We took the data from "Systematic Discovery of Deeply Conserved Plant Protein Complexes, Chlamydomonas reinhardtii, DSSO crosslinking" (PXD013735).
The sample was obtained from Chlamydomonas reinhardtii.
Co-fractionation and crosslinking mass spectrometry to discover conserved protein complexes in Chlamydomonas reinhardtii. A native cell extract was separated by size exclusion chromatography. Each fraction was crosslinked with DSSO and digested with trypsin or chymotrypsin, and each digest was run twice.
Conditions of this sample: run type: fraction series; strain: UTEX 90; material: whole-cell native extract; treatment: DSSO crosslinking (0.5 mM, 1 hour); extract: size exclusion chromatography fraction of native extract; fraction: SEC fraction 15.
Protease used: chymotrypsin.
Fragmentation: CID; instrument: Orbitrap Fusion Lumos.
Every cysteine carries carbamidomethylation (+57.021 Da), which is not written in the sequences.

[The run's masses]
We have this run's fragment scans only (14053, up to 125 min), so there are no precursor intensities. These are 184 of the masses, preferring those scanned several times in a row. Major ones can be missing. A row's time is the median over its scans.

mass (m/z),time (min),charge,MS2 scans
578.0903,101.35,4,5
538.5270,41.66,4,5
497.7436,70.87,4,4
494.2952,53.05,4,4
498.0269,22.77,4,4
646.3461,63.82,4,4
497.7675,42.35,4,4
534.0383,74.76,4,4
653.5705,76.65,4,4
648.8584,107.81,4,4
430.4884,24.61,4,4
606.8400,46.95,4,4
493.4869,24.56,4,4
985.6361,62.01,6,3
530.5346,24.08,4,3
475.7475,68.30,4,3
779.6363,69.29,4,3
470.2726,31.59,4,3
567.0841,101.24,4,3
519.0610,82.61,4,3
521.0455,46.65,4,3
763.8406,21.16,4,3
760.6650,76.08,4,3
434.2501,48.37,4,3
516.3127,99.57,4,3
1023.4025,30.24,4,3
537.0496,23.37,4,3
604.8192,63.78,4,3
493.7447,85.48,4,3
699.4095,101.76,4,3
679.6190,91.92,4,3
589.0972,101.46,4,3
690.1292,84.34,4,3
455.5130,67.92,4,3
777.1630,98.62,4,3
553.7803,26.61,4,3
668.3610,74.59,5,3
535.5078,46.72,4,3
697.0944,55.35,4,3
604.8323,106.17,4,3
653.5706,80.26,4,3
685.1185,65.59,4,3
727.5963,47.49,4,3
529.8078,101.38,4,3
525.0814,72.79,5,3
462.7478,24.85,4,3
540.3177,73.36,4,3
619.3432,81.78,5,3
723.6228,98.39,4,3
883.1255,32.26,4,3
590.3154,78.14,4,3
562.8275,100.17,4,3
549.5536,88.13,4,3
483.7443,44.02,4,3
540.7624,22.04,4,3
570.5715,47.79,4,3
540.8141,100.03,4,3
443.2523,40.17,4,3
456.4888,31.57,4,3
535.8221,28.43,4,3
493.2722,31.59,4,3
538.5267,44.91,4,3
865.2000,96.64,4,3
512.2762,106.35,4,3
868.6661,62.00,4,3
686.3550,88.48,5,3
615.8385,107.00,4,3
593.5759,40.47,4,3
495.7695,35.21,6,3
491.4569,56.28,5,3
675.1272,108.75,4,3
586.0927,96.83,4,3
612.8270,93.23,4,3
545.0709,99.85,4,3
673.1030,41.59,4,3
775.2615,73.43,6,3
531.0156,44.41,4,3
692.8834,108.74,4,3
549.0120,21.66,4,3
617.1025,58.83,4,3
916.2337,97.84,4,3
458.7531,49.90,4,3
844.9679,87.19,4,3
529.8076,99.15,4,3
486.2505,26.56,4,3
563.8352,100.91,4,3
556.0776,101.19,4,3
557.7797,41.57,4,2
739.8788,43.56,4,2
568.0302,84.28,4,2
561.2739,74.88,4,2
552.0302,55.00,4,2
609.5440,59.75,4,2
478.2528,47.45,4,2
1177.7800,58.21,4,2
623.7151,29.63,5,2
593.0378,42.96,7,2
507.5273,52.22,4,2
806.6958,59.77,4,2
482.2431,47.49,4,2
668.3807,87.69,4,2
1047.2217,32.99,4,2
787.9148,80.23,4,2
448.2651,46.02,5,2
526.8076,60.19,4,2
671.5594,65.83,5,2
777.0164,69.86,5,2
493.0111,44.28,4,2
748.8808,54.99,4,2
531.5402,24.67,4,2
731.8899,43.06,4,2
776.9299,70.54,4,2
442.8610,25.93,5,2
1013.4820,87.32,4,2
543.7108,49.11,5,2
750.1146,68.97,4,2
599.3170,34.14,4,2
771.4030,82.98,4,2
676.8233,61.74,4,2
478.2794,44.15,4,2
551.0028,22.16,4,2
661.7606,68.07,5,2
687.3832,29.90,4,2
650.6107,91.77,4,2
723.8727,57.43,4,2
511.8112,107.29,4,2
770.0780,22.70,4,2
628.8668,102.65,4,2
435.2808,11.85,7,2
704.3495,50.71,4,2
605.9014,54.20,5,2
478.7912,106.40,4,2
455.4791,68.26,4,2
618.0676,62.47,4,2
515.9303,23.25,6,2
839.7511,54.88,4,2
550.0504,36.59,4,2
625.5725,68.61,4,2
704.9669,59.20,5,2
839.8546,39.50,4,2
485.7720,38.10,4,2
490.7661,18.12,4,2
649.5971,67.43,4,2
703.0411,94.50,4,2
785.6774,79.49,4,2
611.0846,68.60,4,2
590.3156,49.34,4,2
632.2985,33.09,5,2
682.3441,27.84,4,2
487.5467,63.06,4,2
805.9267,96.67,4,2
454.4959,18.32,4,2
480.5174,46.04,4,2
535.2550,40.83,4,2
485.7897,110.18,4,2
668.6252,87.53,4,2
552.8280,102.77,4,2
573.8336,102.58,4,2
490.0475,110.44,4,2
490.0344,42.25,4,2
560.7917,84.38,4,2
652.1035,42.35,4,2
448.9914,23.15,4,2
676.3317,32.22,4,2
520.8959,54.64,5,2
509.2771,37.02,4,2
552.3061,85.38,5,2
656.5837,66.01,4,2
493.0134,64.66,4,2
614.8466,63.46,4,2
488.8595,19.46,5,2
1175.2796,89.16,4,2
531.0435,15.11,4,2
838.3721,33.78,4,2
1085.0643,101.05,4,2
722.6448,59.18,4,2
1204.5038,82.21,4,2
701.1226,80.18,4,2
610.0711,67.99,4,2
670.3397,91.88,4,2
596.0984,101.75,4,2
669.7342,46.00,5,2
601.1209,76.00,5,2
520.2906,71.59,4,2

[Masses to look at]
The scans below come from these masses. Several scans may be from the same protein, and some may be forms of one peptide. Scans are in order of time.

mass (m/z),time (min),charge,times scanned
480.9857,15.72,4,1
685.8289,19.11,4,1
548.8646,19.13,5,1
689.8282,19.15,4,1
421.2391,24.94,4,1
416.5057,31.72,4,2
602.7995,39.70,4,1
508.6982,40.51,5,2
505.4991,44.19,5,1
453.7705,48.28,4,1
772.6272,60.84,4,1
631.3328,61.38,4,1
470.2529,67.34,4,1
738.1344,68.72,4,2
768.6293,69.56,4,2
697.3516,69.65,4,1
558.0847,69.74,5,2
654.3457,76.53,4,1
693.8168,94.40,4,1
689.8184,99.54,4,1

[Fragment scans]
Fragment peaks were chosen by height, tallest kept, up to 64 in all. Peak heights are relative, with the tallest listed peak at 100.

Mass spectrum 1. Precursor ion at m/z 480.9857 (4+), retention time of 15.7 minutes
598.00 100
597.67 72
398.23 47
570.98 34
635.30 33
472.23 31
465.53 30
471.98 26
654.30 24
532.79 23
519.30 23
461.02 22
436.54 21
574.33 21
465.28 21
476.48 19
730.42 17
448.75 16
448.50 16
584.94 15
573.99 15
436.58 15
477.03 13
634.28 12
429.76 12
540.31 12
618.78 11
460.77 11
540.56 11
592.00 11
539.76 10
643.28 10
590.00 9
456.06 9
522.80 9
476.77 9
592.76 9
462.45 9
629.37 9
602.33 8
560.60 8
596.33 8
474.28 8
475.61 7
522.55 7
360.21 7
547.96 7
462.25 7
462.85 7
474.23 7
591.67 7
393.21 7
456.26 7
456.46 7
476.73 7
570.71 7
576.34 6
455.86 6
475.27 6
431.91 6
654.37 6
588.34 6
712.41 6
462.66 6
Hits:
#1 QLAKGTDEDDETVPKKM[+15.9949] (about even)
Source protein: RCC1-like domain-containing protein (CHLRE_12g498450v5, A8JGJ7), if the peptide is right
Matched peaks:
- 519.30: y4
- 360.21: y6^2
- 539.76: y9^2
- 560.60: y15^3
- 592.76: b11-H2O^2
- 643.28: b12-H2O^2
- 476.48: parent-H2O^4
- 476.73: parent-NH3^4

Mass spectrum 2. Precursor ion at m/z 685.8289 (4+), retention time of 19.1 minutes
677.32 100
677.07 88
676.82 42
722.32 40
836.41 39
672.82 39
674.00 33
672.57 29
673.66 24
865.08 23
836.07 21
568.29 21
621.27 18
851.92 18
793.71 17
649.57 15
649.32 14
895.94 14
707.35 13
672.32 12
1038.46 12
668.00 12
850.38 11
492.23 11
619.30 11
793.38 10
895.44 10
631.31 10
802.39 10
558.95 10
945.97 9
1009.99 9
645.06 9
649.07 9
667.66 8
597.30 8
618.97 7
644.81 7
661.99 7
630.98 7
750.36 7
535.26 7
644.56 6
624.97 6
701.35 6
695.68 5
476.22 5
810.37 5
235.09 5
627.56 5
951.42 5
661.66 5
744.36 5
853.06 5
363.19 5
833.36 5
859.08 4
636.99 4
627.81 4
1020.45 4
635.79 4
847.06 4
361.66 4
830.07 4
Hits:
#1 ALKEGSRDSADKDMVVSTQTEEKSE (highly likely)
Source protein: Uncharacterized protein (CHLRE_07g352850v5, A8IUC3)
Matched peaks:
- 235.09: y2
- 363.19: y3
- 492.23: y4
- 621.27: y5
- 722.32: y6
- 361.66: y6^2
- 850.38: y7
- 951.42: y8
- 476.22: y8^2
- 1038.46: y9
- 802.39: b15^2
- 535.26: b15^3
- 851.92: b16^2
- 568.29: b16^3
- 895.44: b17^2
- 597.30: b17^3
- 945.97: b18^2
- 630.98: b18^3
- 1009.99: b19^2
- 673.66: b19^3
- 707.35: b20^3
- 750.36: b21^3
- 793.38: b22^3
- 836.07: b23^3
- 865.08: b24^3
- 833.36: y7-NH3
- 1020.45: y9-H2O
- 631.31: b18^3 iso1
- 674.00: b19^3 iso1
- 793.71: b22^3 iso1
- 836.41: b23^3 iso1
- 895.94: b17^2 iso1

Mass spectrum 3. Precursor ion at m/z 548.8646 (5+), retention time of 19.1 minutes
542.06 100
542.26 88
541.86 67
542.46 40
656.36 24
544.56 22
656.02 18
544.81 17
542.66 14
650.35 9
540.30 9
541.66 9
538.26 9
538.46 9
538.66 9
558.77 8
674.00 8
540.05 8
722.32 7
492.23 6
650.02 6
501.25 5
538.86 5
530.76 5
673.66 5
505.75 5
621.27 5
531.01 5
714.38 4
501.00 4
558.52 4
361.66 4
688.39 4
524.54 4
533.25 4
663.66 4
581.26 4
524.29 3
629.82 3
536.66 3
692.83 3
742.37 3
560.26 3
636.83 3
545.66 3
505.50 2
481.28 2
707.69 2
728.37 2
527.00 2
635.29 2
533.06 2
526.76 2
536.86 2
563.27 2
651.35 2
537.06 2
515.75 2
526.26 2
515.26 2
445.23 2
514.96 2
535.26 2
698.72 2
Same neutral mass as scan 2, in a different charge state and at about the same time. The peaks in common include scan 2's b15^3, b19^3, y4, y5, y6 and y6^2.
Hits:
#1 ALKEGSRDSADKDMVVSTQTEEKSE (about even)
Source protein: Uncharacterized protein (CHLRE_07g352850v5, A8IUC3), if the peptide is right
Matched peaks:
- 492.23: y4
- 621.27: y5
- 722.32: y6
- 361.66: y6^2
- 629.82: b12^2
- 535.26: b15^3
- 673.66: b19^3
- 560.26: y10-H2O^2
- 481.28: b5-H2O
- 674.00: b19^3 iso1

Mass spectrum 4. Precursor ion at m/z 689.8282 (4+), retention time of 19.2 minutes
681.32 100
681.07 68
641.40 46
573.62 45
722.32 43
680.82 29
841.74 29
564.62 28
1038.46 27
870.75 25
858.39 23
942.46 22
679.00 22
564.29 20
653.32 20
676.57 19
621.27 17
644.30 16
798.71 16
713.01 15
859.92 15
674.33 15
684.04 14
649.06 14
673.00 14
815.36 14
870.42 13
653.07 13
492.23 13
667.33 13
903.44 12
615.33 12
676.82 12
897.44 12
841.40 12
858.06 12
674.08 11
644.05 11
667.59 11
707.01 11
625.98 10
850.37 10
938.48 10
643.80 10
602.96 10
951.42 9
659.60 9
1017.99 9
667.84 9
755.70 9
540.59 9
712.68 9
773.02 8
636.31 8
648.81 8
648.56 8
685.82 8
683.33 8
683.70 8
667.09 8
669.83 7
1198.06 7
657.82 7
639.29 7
Relative to scan 2, the neutral mass is about 16.00 Da heavier. The peaks in common include that scan's y4, y5, y6, y7, y8 and y9. Moved by the same mass, divided by the ion's charge: scan 2's b15^3 to 540.59, b16^2 to 859.92, b16^3 to 573.62, b17^2 to 903.44, b18^3 to 636.31.
Hits:
#1 ALKEGSRDSADKDM[+15.9949]VVSTQTEEKSE (almost certain)
Source protein: Uncharacterized protein (CHLRE_07g352850v5, A8IUC3)
Matched peaks:
- 492.23: y4
- 621.27: y5
- 722.32: y6
- 850.37: y7
- 951.42: y8
- 1038.46: y9
- 815.36: y22^3
- 858.06: y23^3
- 643.80: y23^4
- 540.59: b15^3
- 859.92: b16^2
- 573.62: b16^3
- 903.44: b17^2
- 636.31: b18^3
- 1017.99: b19^2
- 679.00: b19^3
- 712.68: b20^3
- 755.70: b21^3
- 798.71: b22^3
- 841.40: b23^3
- 870.42: b24^3
- 644.05: y23^4 iso1
- 644.30: y23^4 iso2
- 713.01: b20^3 iso1
- 841.74: b23^3 iso1
- 858.39: y23^3 iso1
- 870.75: b24^3 iso1

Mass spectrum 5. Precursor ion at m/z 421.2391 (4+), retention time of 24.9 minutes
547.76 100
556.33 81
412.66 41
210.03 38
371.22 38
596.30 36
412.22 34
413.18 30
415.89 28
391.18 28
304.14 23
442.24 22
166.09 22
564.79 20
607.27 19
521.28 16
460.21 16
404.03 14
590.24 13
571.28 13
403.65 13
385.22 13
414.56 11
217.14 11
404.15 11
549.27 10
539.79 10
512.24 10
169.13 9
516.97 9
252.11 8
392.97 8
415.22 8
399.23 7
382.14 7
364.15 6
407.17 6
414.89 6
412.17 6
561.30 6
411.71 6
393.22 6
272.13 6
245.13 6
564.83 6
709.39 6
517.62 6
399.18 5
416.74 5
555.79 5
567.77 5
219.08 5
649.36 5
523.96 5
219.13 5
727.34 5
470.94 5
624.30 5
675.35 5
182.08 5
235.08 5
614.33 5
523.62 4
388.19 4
Hits:
#1 RDIGEPIKRRAEEL (highly likely)
Source protein: Uncharacterized protein (CHLRE_10g439900v5, A0A2K3DAF7)
Matched peaks:
- 556.33: y9^2
- 371.22: y9^3
- 649.36: y11^2
- 470.94: y12^3
- 272.13: b2
- 385.22: b3
- 442.24: b4
- 571.28: b5
- 517.62: b13^3
- 416.74: parent-H2O^4

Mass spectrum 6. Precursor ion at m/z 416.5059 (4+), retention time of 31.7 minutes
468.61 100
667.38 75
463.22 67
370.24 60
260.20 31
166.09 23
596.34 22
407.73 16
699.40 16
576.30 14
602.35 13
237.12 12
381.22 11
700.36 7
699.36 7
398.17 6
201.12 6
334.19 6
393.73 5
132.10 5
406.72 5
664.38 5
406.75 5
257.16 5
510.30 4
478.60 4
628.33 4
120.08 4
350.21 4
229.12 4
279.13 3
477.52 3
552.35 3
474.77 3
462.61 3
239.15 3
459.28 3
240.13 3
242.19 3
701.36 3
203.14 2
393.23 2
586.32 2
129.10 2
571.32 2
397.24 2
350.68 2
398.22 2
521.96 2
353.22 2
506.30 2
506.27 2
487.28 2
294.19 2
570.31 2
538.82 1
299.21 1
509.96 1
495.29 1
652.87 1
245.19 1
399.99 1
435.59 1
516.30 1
Hits:
#1 HRIGNASVIKIVDIK (less likely)
Source protein: Pyruvate kinase (CHLRE_12g533550v5, A8IVR6), if the peptide is right
Matched peaks:
- 260.20: y2
- 294.19: y5^2
- 474.77: b9^2
- 538.82: b10^2
- 397.24: b11^3
- 468.61: b13^3
- 506.30: b14^3
- 129.10: y1-H2O
- 242.19: y2-H2O

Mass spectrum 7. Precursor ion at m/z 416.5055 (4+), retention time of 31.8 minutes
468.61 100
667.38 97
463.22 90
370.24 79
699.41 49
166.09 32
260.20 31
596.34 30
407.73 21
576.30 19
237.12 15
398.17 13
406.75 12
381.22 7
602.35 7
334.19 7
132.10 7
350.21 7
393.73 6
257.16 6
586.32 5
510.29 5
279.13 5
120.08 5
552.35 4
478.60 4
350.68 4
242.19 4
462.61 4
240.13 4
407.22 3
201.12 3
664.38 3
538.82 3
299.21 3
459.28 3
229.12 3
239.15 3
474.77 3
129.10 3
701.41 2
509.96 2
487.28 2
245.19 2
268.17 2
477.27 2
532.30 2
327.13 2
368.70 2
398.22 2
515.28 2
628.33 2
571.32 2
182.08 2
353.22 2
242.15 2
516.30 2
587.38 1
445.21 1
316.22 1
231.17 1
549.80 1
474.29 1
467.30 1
Hits:
#1 HRIGNASVIKIVDIK (highly likely)
Source protein: Pyruvate kinase (CHLRE_12g533550v5, A8IVR6)
Matched peaks:
- 260.20: y2
- 474.29: y4
- 587.38: y5
- 368.70: b7^2
- 474.77: b9^2
- 538.82: b10^2
- 468.61: b13^3
- 129.10: y1-H2O
- 242.19: y2-H2O

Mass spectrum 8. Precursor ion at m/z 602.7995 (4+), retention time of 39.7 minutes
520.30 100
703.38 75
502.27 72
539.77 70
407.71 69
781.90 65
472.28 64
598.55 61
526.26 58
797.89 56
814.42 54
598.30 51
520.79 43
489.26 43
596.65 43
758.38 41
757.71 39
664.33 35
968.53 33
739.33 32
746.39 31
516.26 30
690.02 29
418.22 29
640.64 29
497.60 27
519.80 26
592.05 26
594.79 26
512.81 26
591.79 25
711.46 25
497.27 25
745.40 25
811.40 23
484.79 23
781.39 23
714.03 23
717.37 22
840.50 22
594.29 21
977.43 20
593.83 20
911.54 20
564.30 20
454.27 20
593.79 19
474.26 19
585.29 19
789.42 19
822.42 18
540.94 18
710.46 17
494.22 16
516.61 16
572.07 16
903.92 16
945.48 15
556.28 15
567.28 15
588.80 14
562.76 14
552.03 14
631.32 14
Hits:
#1 HMERLAEQEKSGPTPDIAGRW (highly likely)
Source protein: Plastid lipid-associated protein/fibrillin conserved domain-containing protein (CHLRE_12g534250v5, A8IVP7)
Matched peaks:
- 418.22: y3
- 489.26: y4
- 717.37: y6
- 814.42: y7
- 407.71: y7^2
- 714.03: y19^3
- 757.71: y20^3
- 562.76: b9^2
- 797.89: b14^2
- 903.92: b16^2
- 640.64: b17^3
- 664.33: b18^3
- 598.30: parent-H2O^4
- 598.55: parent-NH3^4

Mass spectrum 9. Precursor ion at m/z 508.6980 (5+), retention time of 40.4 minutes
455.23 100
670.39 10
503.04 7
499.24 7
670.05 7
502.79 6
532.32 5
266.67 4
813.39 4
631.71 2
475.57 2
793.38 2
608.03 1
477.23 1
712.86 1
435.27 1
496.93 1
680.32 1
Hits:
#1 M[+15.9949]KKLPNKRVVRLDGVAADPLRF (about even)
Source protein: Uncharacterized protein (CHLRE_10g439900v5, A0A2K3DAF7), if the peptide is right
Matched peaks:
- 435.27: y3
- 532.32: y4
- 266.67: y4^2
- 608.03: b16^3
- 631.71: b17^3
- 670.05: b18^3
- 670.39: b18^3 iso1

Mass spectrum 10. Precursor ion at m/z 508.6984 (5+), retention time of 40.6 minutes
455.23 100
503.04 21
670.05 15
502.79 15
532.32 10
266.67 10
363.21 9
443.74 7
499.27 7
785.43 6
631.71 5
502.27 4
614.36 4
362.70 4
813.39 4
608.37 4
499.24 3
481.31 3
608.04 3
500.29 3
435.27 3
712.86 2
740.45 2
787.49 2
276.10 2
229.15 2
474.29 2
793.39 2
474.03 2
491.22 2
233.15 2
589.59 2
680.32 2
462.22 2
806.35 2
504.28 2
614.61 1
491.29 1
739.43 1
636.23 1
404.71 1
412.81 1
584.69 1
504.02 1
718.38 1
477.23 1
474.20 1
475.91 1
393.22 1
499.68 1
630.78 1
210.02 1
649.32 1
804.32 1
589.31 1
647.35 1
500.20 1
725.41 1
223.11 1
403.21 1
Hits:
#1 M[+15.9949]KKLPNKRVVRLDGVAADPLRF (about even)
Source protein: Uncharacterized protein (CHLRE_10g439900v5, A0A2K3DAF7), if the peptide is right
Matched peaks:
- 435.27: y3
- 532.32: y4
- 266.67: y4^2
- 647.35: y5
- 718.38: y6
- 614.36: b5
- 608.04: b16^3
- 631.71: b17^3
- 670.05: b18^3
- 500.29: b4-NH3
- 608.37: b16^3 iso1

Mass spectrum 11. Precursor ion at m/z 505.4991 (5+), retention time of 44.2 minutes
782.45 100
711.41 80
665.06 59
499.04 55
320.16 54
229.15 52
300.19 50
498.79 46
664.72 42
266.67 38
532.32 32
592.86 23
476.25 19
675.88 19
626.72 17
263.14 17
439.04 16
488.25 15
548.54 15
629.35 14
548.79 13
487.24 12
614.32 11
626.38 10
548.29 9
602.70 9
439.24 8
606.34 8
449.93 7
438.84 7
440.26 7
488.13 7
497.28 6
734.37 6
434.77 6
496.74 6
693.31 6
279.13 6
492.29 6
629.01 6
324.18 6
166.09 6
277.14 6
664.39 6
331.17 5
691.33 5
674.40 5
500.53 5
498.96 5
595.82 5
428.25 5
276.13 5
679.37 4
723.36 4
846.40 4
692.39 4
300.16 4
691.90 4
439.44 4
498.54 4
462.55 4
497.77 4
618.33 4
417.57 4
Hits:
#1 MKKLPNKRVVRLDGVAADPLRF (about even)
Source protein: Uncharacterized protein (CHLRE_10g439900v5, A0A2K3DAF7), if the peptide is right
Matched peaks:
- 166.09: y1
- 532.32: y4
- 266.67: y4^2
- 324.18: y5^2
- 602.70: b16^3
- 626.38: b17^3
- 664.72: b18^3
- 626.72: b17^3 iso1
- 665.06: b18^3 iso1

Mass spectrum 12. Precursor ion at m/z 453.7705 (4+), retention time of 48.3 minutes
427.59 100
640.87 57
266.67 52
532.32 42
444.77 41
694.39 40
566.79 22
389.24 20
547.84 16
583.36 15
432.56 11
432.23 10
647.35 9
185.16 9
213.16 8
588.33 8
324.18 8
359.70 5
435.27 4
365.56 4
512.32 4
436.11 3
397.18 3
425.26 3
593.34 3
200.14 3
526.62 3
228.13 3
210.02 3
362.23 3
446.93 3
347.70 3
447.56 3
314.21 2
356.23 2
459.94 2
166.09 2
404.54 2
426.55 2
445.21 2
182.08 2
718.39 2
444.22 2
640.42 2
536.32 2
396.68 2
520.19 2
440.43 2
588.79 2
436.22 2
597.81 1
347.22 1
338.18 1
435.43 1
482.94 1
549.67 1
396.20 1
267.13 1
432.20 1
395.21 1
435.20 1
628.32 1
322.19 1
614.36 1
Hits:
#1 KRVVRLDGVAADPLRF (highly likely)
Source protein: Uncharacterized protein (CHLRE_10g439900v5, A0A2K3DAF7)
Matched peaks:
- 166.09: y1
- 322.19: y2
- 435.27: y3
- 532.32: y4
- 266.67: y4^2
- 647.35: y5
- 324.18: y5^2
- 718.39: y6
- 359.70: y6^2
- 395.21: y7^2
- 512.32: b9^2
- 547.84: b10^2
- 365.56: b10^3
- 583.36: b11^2
- 389.24: b11^3
- 640.87: b12^2
- 427.59: b12^3
- 459.94: b13^3
- 549.67: b15^3
- 228.13: GVA internal

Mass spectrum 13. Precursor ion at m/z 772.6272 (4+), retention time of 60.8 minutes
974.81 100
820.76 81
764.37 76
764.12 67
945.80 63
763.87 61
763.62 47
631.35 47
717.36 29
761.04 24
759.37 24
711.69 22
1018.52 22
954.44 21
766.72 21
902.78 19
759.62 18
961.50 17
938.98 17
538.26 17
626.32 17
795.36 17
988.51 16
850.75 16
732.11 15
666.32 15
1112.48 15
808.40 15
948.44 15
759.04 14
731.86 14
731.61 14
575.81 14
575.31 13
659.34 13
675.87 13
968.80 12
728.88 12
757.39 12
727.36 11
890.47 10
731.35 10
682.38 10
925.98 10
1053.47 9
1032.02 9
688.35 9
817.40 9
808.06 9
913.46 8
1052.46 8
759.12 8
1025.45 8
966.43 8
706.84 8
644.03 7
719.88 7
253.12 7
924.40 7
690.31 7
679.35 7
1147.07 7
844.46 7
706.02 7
Hits:
#1 IIAM[+15.9949]KEALETDELM[+15.9949]QKVSTEEQRESF (highly likely)
Source protein: Uncharacterized protein (CHLRE_10g439900v5, A0A2K3DAF7)
Matched peaks:
- 253.12: y2
- 538.26: y4
- 666.32: y5
- 795.36: y6
- 924.40: y7
- 1025.45: y8
- 1112.48: y9
- 954.44: y24^3
- 938.98: b16^2
- 626.32: b16^3
- 988.51: b17^2
- 659.34: b17^3
- 1032.02: b18^2
- 688.35: b18^3
- 1147.07: b20^2
- 808.06: b21^3
- 850.75: b22^3
- 902.78: b23^3
- 945.80: b24^3
- 974.81: b25^3
- 808.40: b21^3 iso1

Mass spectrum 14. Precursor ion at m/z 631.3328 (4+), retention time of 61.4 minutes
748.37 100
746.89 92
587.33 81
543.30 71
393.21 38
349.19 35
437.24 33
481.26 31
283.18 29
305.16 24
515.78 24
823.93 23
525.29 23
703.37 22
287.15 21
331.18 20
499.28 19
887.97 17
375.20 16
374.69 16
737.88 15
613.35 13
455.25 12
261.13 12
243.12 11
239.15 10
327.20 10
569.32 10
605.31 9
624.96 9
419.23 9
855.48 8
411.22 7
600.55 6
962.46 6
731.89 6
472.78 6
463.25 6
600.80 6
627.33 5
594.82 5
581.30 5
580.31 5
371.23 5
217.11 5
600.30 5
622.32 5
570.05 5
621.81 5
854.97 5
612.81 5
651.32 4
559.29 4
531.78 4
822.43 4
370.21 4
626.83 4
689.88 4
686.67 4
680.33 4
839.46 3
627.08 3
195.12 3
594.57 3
Hits:
#1 RTRFPQFEFPVSPGKPGQRSGF (highly likely)
Source protein: Phosphoglycerate mutase (CHLRE_06g293150v5, A0A2K3DQE1)
Matched peaks:
- 651.32: y6
- 748.37: y7
- 374.69: y7^2
- 515.78: y10^2
- 559.29: y11^2
- 622.32: y17^3
- 531.78: b8^2
- 605.31: b9^2
- 703.37: b11^2
- 746.89: b12^2
- 823.93: b14^2
- 887.97: b15^2
- 737.88: b12-H2O^2
- 626.83: parent-H2O^4
- 627.08: parent-NH3^4
- 283.18: PGK internal
- 370.21: SPGK internal
- 627.33: parent-NH3^4 iso1

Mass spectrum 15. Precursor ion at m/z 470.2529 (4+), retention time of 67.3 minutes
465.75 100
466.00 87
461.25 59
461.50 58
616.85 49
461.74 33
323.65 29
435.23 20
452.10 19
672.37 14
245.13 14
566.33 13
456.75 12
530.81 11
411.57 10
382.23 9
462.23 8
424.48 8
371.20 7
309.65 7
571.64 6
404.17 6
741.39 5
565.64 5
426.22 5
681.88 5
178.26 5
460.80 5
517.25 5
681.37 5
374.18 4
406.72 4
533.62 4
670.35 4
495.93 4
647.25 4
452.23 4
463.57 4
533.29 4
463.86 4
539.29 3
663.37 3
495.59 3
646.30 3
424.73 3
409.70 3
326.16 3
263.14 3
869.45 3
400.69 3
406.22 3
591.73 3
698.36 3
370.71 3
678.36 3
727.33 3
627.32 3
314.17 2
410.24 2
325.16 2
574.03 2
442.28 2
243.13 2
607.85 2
Hits:
#1 SRCLETATRALKDLPF (highly likely)
Source protein: Phosphoglycerate mutase (CHLRE_06g293150v5, A0A2K3DQE1)
Matched peaks:
- 263.14: y2
- 530.81: y9^2
- 566.33: y10^2
- 616.85: y11^2
- 411.57: y11^3
- 681.37: y12^2
- 404.17: b3
- 517.25: b4
- 646.30: b5
- 323.65: b5^2
- 374.18: b6^2
- 409.70: b7^2
- 539.29: b14^3
- 571.64: b15^3
- 607.85: y11-H2O^2
- 672.37: y12-H2O^2
- 400.69: b7-H2O^2
- 465.75: parent-H2O^4
- 466.00: parent-NH3^4
- 243.13: LE internal
- 442.28: TRAL internal
- 681.88: y12^2 iso1

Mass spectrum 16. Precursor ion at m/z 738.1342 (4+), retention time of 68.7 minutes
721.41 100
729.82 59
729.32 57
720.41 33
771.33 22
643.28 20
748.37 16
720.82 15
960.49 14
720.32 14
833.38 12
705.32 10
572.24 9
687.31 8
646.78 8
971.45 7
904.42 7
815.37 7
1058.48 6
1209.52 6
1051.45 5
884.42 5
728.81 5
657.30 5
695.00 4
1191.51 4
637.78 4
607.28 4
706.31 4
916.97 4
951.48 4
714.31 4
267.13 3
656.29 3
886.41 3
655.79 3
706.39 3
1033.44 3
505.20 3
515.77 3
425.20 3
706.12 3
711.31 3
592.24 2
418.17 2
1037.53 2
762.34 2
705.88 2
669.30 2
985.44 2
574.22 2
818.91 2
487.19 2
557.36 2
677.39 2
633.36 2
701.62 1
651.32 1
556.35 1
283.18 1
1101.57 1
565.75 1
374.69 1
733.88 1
Against scan 14, this peptide measures about 427.21 Da heavier. Shared peaks include that scan's y6, y7, y7^2 and y10^2. Moved by the same mass, divided by the ion's charge: scan 14's b9^2 to 818.91 (b13^2 here), b11^2 to 916.97 (b15^2 here), b12^2 to 960.49 (b16^2 here), b14^2 to 1037.53 (b18^2 here), b15^2 to 1101.57 (b19^2 here).
Hits:
#1 EQGLRTRFPQFEFPVSPGKPGQRSGF (about even)
Source protein: Phosphoglycerate mutase (CHLRE_06g293150v5, A0A2K3DQE1), if the peptide is right
Matched peaks:
- 651.32: y6
- 748.37: y7
- 374.69: y7^2
- 515.77: y10^2
- 705.88: y25^4
- 818.91: b13^2
- 916.97: b15^2
- 960.49: b16^2
- 1037.53: b18^2
- 1101.57: b19^2
- 951.48: b16-H2O^2
- 733.88: parent-NH3^4
- 706.12: y25^4 iso1

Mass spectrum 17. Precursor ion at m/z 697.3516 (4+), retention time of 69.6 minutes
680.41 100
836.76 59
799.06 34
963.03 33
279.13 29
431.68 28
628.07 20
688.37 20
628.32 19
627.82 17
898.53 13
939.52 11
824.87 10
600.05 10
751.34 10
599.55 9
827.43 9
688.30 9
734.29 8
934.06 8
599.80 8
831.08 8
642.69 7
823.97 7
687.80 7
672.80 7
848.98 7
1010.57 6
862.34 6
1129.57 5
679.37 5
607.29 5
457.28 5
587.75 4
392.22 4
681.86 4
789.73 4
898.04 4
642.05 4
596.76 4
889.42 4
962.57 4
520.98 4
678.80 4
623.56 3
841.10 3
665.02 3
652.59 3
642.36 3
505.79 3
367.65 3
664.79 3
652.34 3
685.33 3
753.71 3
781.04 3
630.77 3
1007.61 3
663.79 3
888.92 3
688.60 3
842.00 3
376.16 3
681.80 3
Hits:
#1 HQDSEHQPTAEQLFKPTLVAHLPY (highly likely)
Source protein: RCC1-like domain-containing protein (CHLRE_12g498450v5, A8JGJ7)
Matched peaks:
- 279.13: y2
- 392.22: y3
- 1010.57: y9
- 505.79: y9^2
- 963.03: y17^2
- 642.36: y17^3
- 841.10: y22^3
- 734.29: b6
- 367.65: b6^2
- 862.34: b7
- 431.68: b7^2
- 630.77: b11^2
- 751.34: b13^2
- 824.87: b14^2
- 888.92: b15^2
- 1129.57: b20^2
- 799.06: b21^3
- 836.76: b22^3
- 642.69: y17^3 iso1
- 889.42: b15^2 iso1

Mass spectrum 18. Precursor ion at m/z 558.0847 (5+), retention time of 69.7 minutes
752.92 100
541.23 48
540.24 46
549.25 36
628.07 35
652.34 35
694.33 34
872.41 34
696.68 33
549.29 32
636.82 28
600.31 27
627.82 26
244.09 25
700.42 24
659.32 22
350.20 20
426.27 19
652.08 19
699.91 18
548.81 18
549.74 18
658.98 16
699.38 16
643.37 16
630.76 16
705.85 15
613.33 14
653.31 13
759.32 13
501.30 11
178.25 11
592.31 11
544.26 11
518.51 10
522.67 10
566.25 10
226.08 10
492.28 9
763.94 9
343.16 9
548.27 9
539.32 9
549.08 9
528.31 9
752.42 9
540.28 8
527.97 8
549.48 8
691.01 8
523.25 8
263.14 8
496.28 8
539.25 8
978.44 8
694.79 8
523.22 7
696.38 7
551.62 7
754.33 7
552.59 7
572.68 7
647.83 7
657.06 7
Hits:
#1 HQDSEHQPTAEQLFKPTLVAHLPY (highly likely)
Source protein: RCC1-like domain-containing protein (CHLRE_12g498450v5, A8JGJ7)
Matched peaks:
- 600.31: y5
- 699.38: y6
- 350.20: y6^2
- 643.37: y11^2
- 699.91: y12^2
- 763.94: y13^2
- 566.25: b10^2
- 630.76: b11^2
- 694.79: b12^2
- 658.98: b17^3
- 696.68: b18^3
- 226.08: b4-NH3^2
- 659.32: b17^3 iso1
- 700.42: y12^2 iso1

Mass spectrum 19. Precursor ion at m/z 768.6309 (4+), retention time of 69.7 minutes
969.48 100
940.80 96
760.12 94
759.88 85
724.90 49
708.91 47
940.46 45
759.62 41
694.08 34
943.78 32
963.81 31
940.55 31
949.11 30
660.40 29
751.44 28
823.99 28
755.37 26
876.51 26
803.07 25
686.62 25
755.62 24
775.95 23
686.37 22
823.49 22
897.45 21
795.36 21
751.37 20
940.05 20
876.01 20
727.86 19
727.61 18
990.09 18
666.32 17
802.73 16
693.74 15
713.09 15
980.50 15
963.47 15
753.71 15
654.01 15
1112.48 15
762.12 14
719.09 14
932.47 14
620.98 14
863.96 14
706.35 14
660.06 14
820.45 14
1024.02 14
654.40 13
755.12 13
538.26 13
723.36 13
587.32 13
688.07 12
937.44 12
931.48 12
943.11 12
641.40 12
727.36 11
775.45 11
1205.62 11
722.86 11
Hits:
#1 IIAMKEALETDELM[+15.9949]QKVSTEEQRESF (about even)
#2 IIAM[+15.9949]KEALETDELMQKVSTEEQRESF (about even)
Too few site-determining ions to place the modification firmly.
Source protein: Uncharacterized protein (CHLRE_10g439900v5, A0A2K3DAF7)
Matched peaks, assuming the first:
- 538.26: y4
- 666.32: y5
- 795.36: y6
- 1112.48: y9
- 949.11: y24^3
- 620.98: b16^3
- 980.50: b17^2
- 654.01: b17^3
- 1024.02: b18^2
- 802.73: b21^3
- 897.45: b23^3
- 940.46: b24^3
- 969.48: b25^3
- 803.07: b21^3 iso1
- 940.80: b24^3 iso1

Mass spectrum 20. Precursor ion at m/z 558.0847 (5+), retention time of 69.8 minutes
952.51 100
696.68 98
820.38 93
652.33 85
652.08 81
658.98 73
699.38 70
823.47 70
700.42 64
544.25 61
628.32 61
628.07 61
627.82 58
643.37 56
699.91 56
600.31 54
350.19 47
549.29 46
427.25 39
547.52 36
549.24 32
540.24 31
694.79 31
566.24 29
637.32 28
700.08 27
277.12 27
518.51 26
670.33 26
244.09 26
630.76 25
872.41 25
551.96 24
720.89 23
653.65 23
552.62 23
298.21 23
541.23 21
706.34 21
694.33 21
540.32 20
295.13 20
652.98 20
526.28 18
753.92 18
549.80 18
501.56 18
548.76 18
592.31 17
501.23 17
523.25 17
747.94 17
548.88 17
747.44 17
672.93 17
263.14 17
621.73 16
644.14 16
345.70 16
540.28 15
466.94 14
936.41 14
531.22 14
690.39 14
Same precursor as scan 18 and at about the same time. Recurring here: scan 18's b12^2, b17^3, b18^3, y5, y6, y6^2, y11^2 and y12^2.
Hits:
#1 HQDSEHQPTAEQLFKPTLVAHLPY (highly likely)
Source protein: RCC1-like domain-containing protein (CHLRE_12g498450v5, A8JGJ7)
Matched peaks:
- 600.31: y5
- 699.38: y6
- 350.19: y6^2
- 643.37: y11^2
- 699.91: y12^2
- 466.94: y12^3
- 566.24: b10^2
- 630.76: b11^2
- 694.79: b12^2
- 501.23: b13^3
- 658.98: b17^3
- 696.68: b18^3
- 501.56: b13^3 iso1
- 700.42: y12^2 iso1

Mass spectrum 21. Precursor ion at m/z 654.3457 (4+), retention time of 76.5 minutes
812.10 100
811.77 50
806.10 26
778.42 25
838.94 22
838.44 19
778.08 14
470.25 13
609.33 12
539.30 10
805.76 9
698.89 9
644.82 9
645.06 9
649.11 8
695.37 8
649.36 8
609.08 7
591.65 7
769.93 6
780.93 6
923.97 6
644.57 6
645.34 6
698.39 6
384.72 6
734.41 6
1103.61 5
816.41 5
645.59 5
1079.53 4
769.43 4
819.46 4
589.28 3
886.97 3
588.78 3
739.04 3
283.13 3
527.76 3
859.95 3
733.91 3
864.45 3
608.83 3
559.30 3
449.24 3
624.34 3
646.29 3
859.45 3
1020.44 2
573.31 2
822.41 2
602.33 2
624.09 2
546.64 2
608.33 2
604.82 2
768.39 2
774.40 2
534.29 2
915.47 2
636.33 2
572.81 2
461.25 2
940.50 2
Hits:
#1 ATRTQPIEGLTAHLADPFGKNITY (highly likely)
Source protein: Chlorophyll a-b binding protein, chloroplastic (Q8S567)
Matched peaks:
- 283.13: y2
- 695.37: y6
- 470.25: y8^2
- 527.76: y9^2
- 774.40: y14^2
- 859.45: y16^2
- 923.97: y17^2
- 384.72: b7^2
- 449.24: b8^2
- 534.29: b10^2
- 780.93: b15^2
- 838.44: b16^2
- 559.30: b16^3
- 886.97: b17^2
- 591.65: b17^3
- 778.08: b22^3
- 811.77: b23^3
- 461.25: y8-H2O^2
- 778.42: b22^3 iso1
- 812.10: b23^3 iso1
- 838.94: b16^2 iso1
- 859.95: y16^2 iso1

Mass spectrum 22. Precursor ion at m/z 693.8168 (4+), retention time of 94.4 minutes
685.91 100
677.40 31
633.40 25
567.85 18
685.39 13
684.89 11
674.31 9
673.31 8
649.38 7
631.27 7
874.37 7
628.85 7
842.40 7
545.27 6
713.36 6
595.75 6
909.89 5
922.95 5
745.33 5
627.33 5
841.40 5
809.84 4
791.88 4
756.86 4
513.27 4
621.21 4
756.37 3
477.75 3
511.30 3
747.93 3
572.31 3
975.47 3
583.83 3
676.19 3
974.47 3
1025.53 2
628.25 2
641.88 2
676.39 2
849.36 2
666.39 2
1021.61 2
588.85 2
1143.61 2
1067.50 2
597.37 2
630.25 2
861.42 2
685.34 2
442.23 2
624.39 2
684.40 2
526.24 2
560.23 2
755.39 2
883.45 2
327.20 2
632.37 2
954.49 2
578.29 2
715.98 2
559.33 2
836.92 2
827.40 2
Hits:
#1 LLDDAVQQAAEEDLAANIAEAGNM[+15.9949]HM[+15.9949] (highly likely)
Source protein: Uncharacterized protein (CHLRE_17g722300v5, A0A2K3CQE2)
Matched peaks:
- 621.21: y5
- 560.23: y10^2
- 595.75: y11^2
- 631.27: y12^2
- 745.33: y14^2
- 809.84: y15^2
- 874.37: y16^2
- 909.89: y17^2
- 627.33: b6
- 755.39: b7
- 883.45: b8
- 954.49: b9
- 1025.53: b10
- 628.25: y6-CH4SO

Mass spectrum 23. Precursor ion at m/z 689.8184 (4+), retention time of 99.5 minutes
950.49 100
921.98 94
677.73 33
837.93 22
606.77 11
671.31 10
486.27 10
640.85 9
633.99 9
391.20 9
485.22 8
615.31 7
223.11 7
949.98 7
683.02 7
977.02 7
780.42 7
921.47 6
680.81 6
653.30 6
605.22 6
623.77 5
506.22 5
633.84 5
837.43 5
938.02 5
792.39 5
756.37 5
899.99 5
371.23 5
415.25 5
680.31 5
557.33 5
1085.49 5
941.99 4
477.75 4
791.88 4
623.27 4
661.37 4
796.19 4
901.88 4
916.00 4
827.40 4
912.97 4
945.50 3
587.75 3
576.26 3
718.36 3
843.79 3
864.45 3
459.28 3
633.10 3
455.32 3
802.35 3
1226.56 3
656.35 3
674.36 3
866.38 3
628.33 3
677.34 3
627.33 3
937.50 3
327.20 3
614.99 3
Hits:
#1 LLDDAVQQAAEEDLAANIAEAGNM[+15.9949]HM (about even)
#2 LLDDAVQQAAEEDLAANIAEAGNMHM[+15.9949] (less likely)
Too few site-determining ions to place the modification firmly.
Source protein: Uncharacterized protein (CHLRE_17g722300v5, A0A2K3CQE2), if the peptide is right
Matched peaks, assuming the first:
- 605.22: y5
- 587.75: y11^2
- 623.27: y12^2
- 866.38: y16^2
- 901.88: y17^2
- 627.33: b6
- 623.77: y12^2 iso1

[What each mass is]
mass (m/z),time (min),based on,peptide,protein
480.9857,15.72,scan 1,QLAKGTDEDDETVPKKM[+15.9949] (only a guess),"RCC1-like domain-containing protein (A8JGJ7), if the peptide is right"
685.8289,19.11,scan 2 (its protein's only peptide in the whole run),ALKEGSRDSADKDMVVSTQTEEKSE,Uncharacterized protein (A8IUC3) (rests on one peptide)
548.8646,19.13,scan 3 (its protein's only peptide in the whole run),ALKEGSRDSADKDMVVSTQTEEKSE (uncertain),"Uncharacterized protein (A8IUC3), if the peptide is right (rests on one peptide)"
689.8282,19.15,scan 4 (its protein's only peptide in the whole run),ALKEGSRDSADKDM[+15.9949]VVSTQTEEKSE,Uncharacterized protein (A8IUC3) (rests on one peptide)
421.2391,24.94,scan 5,RDIGEPIKRRAEEL,Uncharacterized protein (A0A2K3DAF7)
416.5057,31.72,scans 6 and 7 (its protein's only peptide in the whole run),HRIGNASVIKIVDIK,Pyruvate kinase (A8IVR6) (rests on one peptide)
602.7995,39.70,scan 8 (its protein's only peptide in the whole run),HMERLAEQEKSGPTPDIAGRW,Plastid lipid-associated protein/fibrillin conserved domain-containing protein (A8IVP7) (rests on one peptide)
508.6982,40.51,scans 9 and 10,M[+15.9949]KKLPNKRVVRLDGVAADPLRF (uncertain),"Uncharacterized protein (A0A2K3DAF7), if the peptide is right"
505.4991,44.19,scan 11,MKKLPNKRVVRLDGVAADPLRF (uncertain),"Uncharacterized protein (A0A2K3DAF7), if the peptide is right"
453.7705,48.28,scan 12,KRVVRLDGVAADPLRF,Uncharacterized protein (A0A2K3DAF7)
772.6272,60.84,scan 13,IIAM[+15.9949]KEALETDELM[+15.9949]QKVSTEEQRESF,Uncharacterized protein (A0A2K3DAF7)
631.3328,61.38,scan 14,RTRFPQFEFPVSPGKPGQRSGF,Phosphoglycerate mutase (A0A2K3DQE1)
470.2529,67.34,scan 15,SRCLETATRALKDLPF,Phosphoglycerate mutase (A0A2K3DQE1)
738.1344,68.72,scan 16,EQGLRTRFPQFEFPVSPGKPGQRSGF (uncertain),"Phosphoglycerate mutase (A0A2K3DQE1), if the peptide is right"
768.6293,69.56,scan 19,IIAMKEALETDELM[+15.9949]QKVSTEEQRESF (site uncertain),Uncharacterized protein (A0A2K3DAF7)
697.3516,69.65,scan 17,HQDSEHQPTAEQLFKPTLVAHLPY,RCC1-like domain-containing protein (A8JGJ7)
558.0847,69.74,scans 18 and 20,HQDSEHQPTAEQLFKPTLVAHLPY,RCC1-like domain-containing protein (A8JGJ7)
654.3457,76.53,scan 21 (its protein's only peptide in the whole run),ATRTQPIEGLTAHLADPFGKNITY,"Chlorophyll a-b binding protein, chloroplastic (Q8S567) (rests on one peptide)"
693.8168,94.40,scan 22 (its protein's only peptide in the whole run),LLDDAVQQAAEEDLAANIAEAGNM[+15.9949]HM[+15.9949],Uncharacterized protein (A0A2K3CQE2) (rests on one peptide)
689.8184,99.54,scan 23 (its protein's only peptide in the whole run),LLDDAVQQAAEEDLAANIAEAGNM[+15.9949]HM (only a guess),"Uncharacterized protein (A0A2K3CQE2), if the peptide is right (rests on one peptide)"

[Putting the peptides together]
- Scans 5, 12, 13 and 19: 3 peptides of Uncharacterized protein (CHLRE_10g439900v5, A0A2K3DAF7). These scans cover residues 474-489, 765-790 and 822-835 of its 1124 residues. Scans 9, 10 and 11 may belong here too.
- Scans 14 and 15: 2 peptides of Phosphoglycerate mutase (CHLRE_06g293150v5, A0A2K3DQE1). These scans cover residues 183-198 and 244-265 of its 350 residues. Scan 16 may belong here too.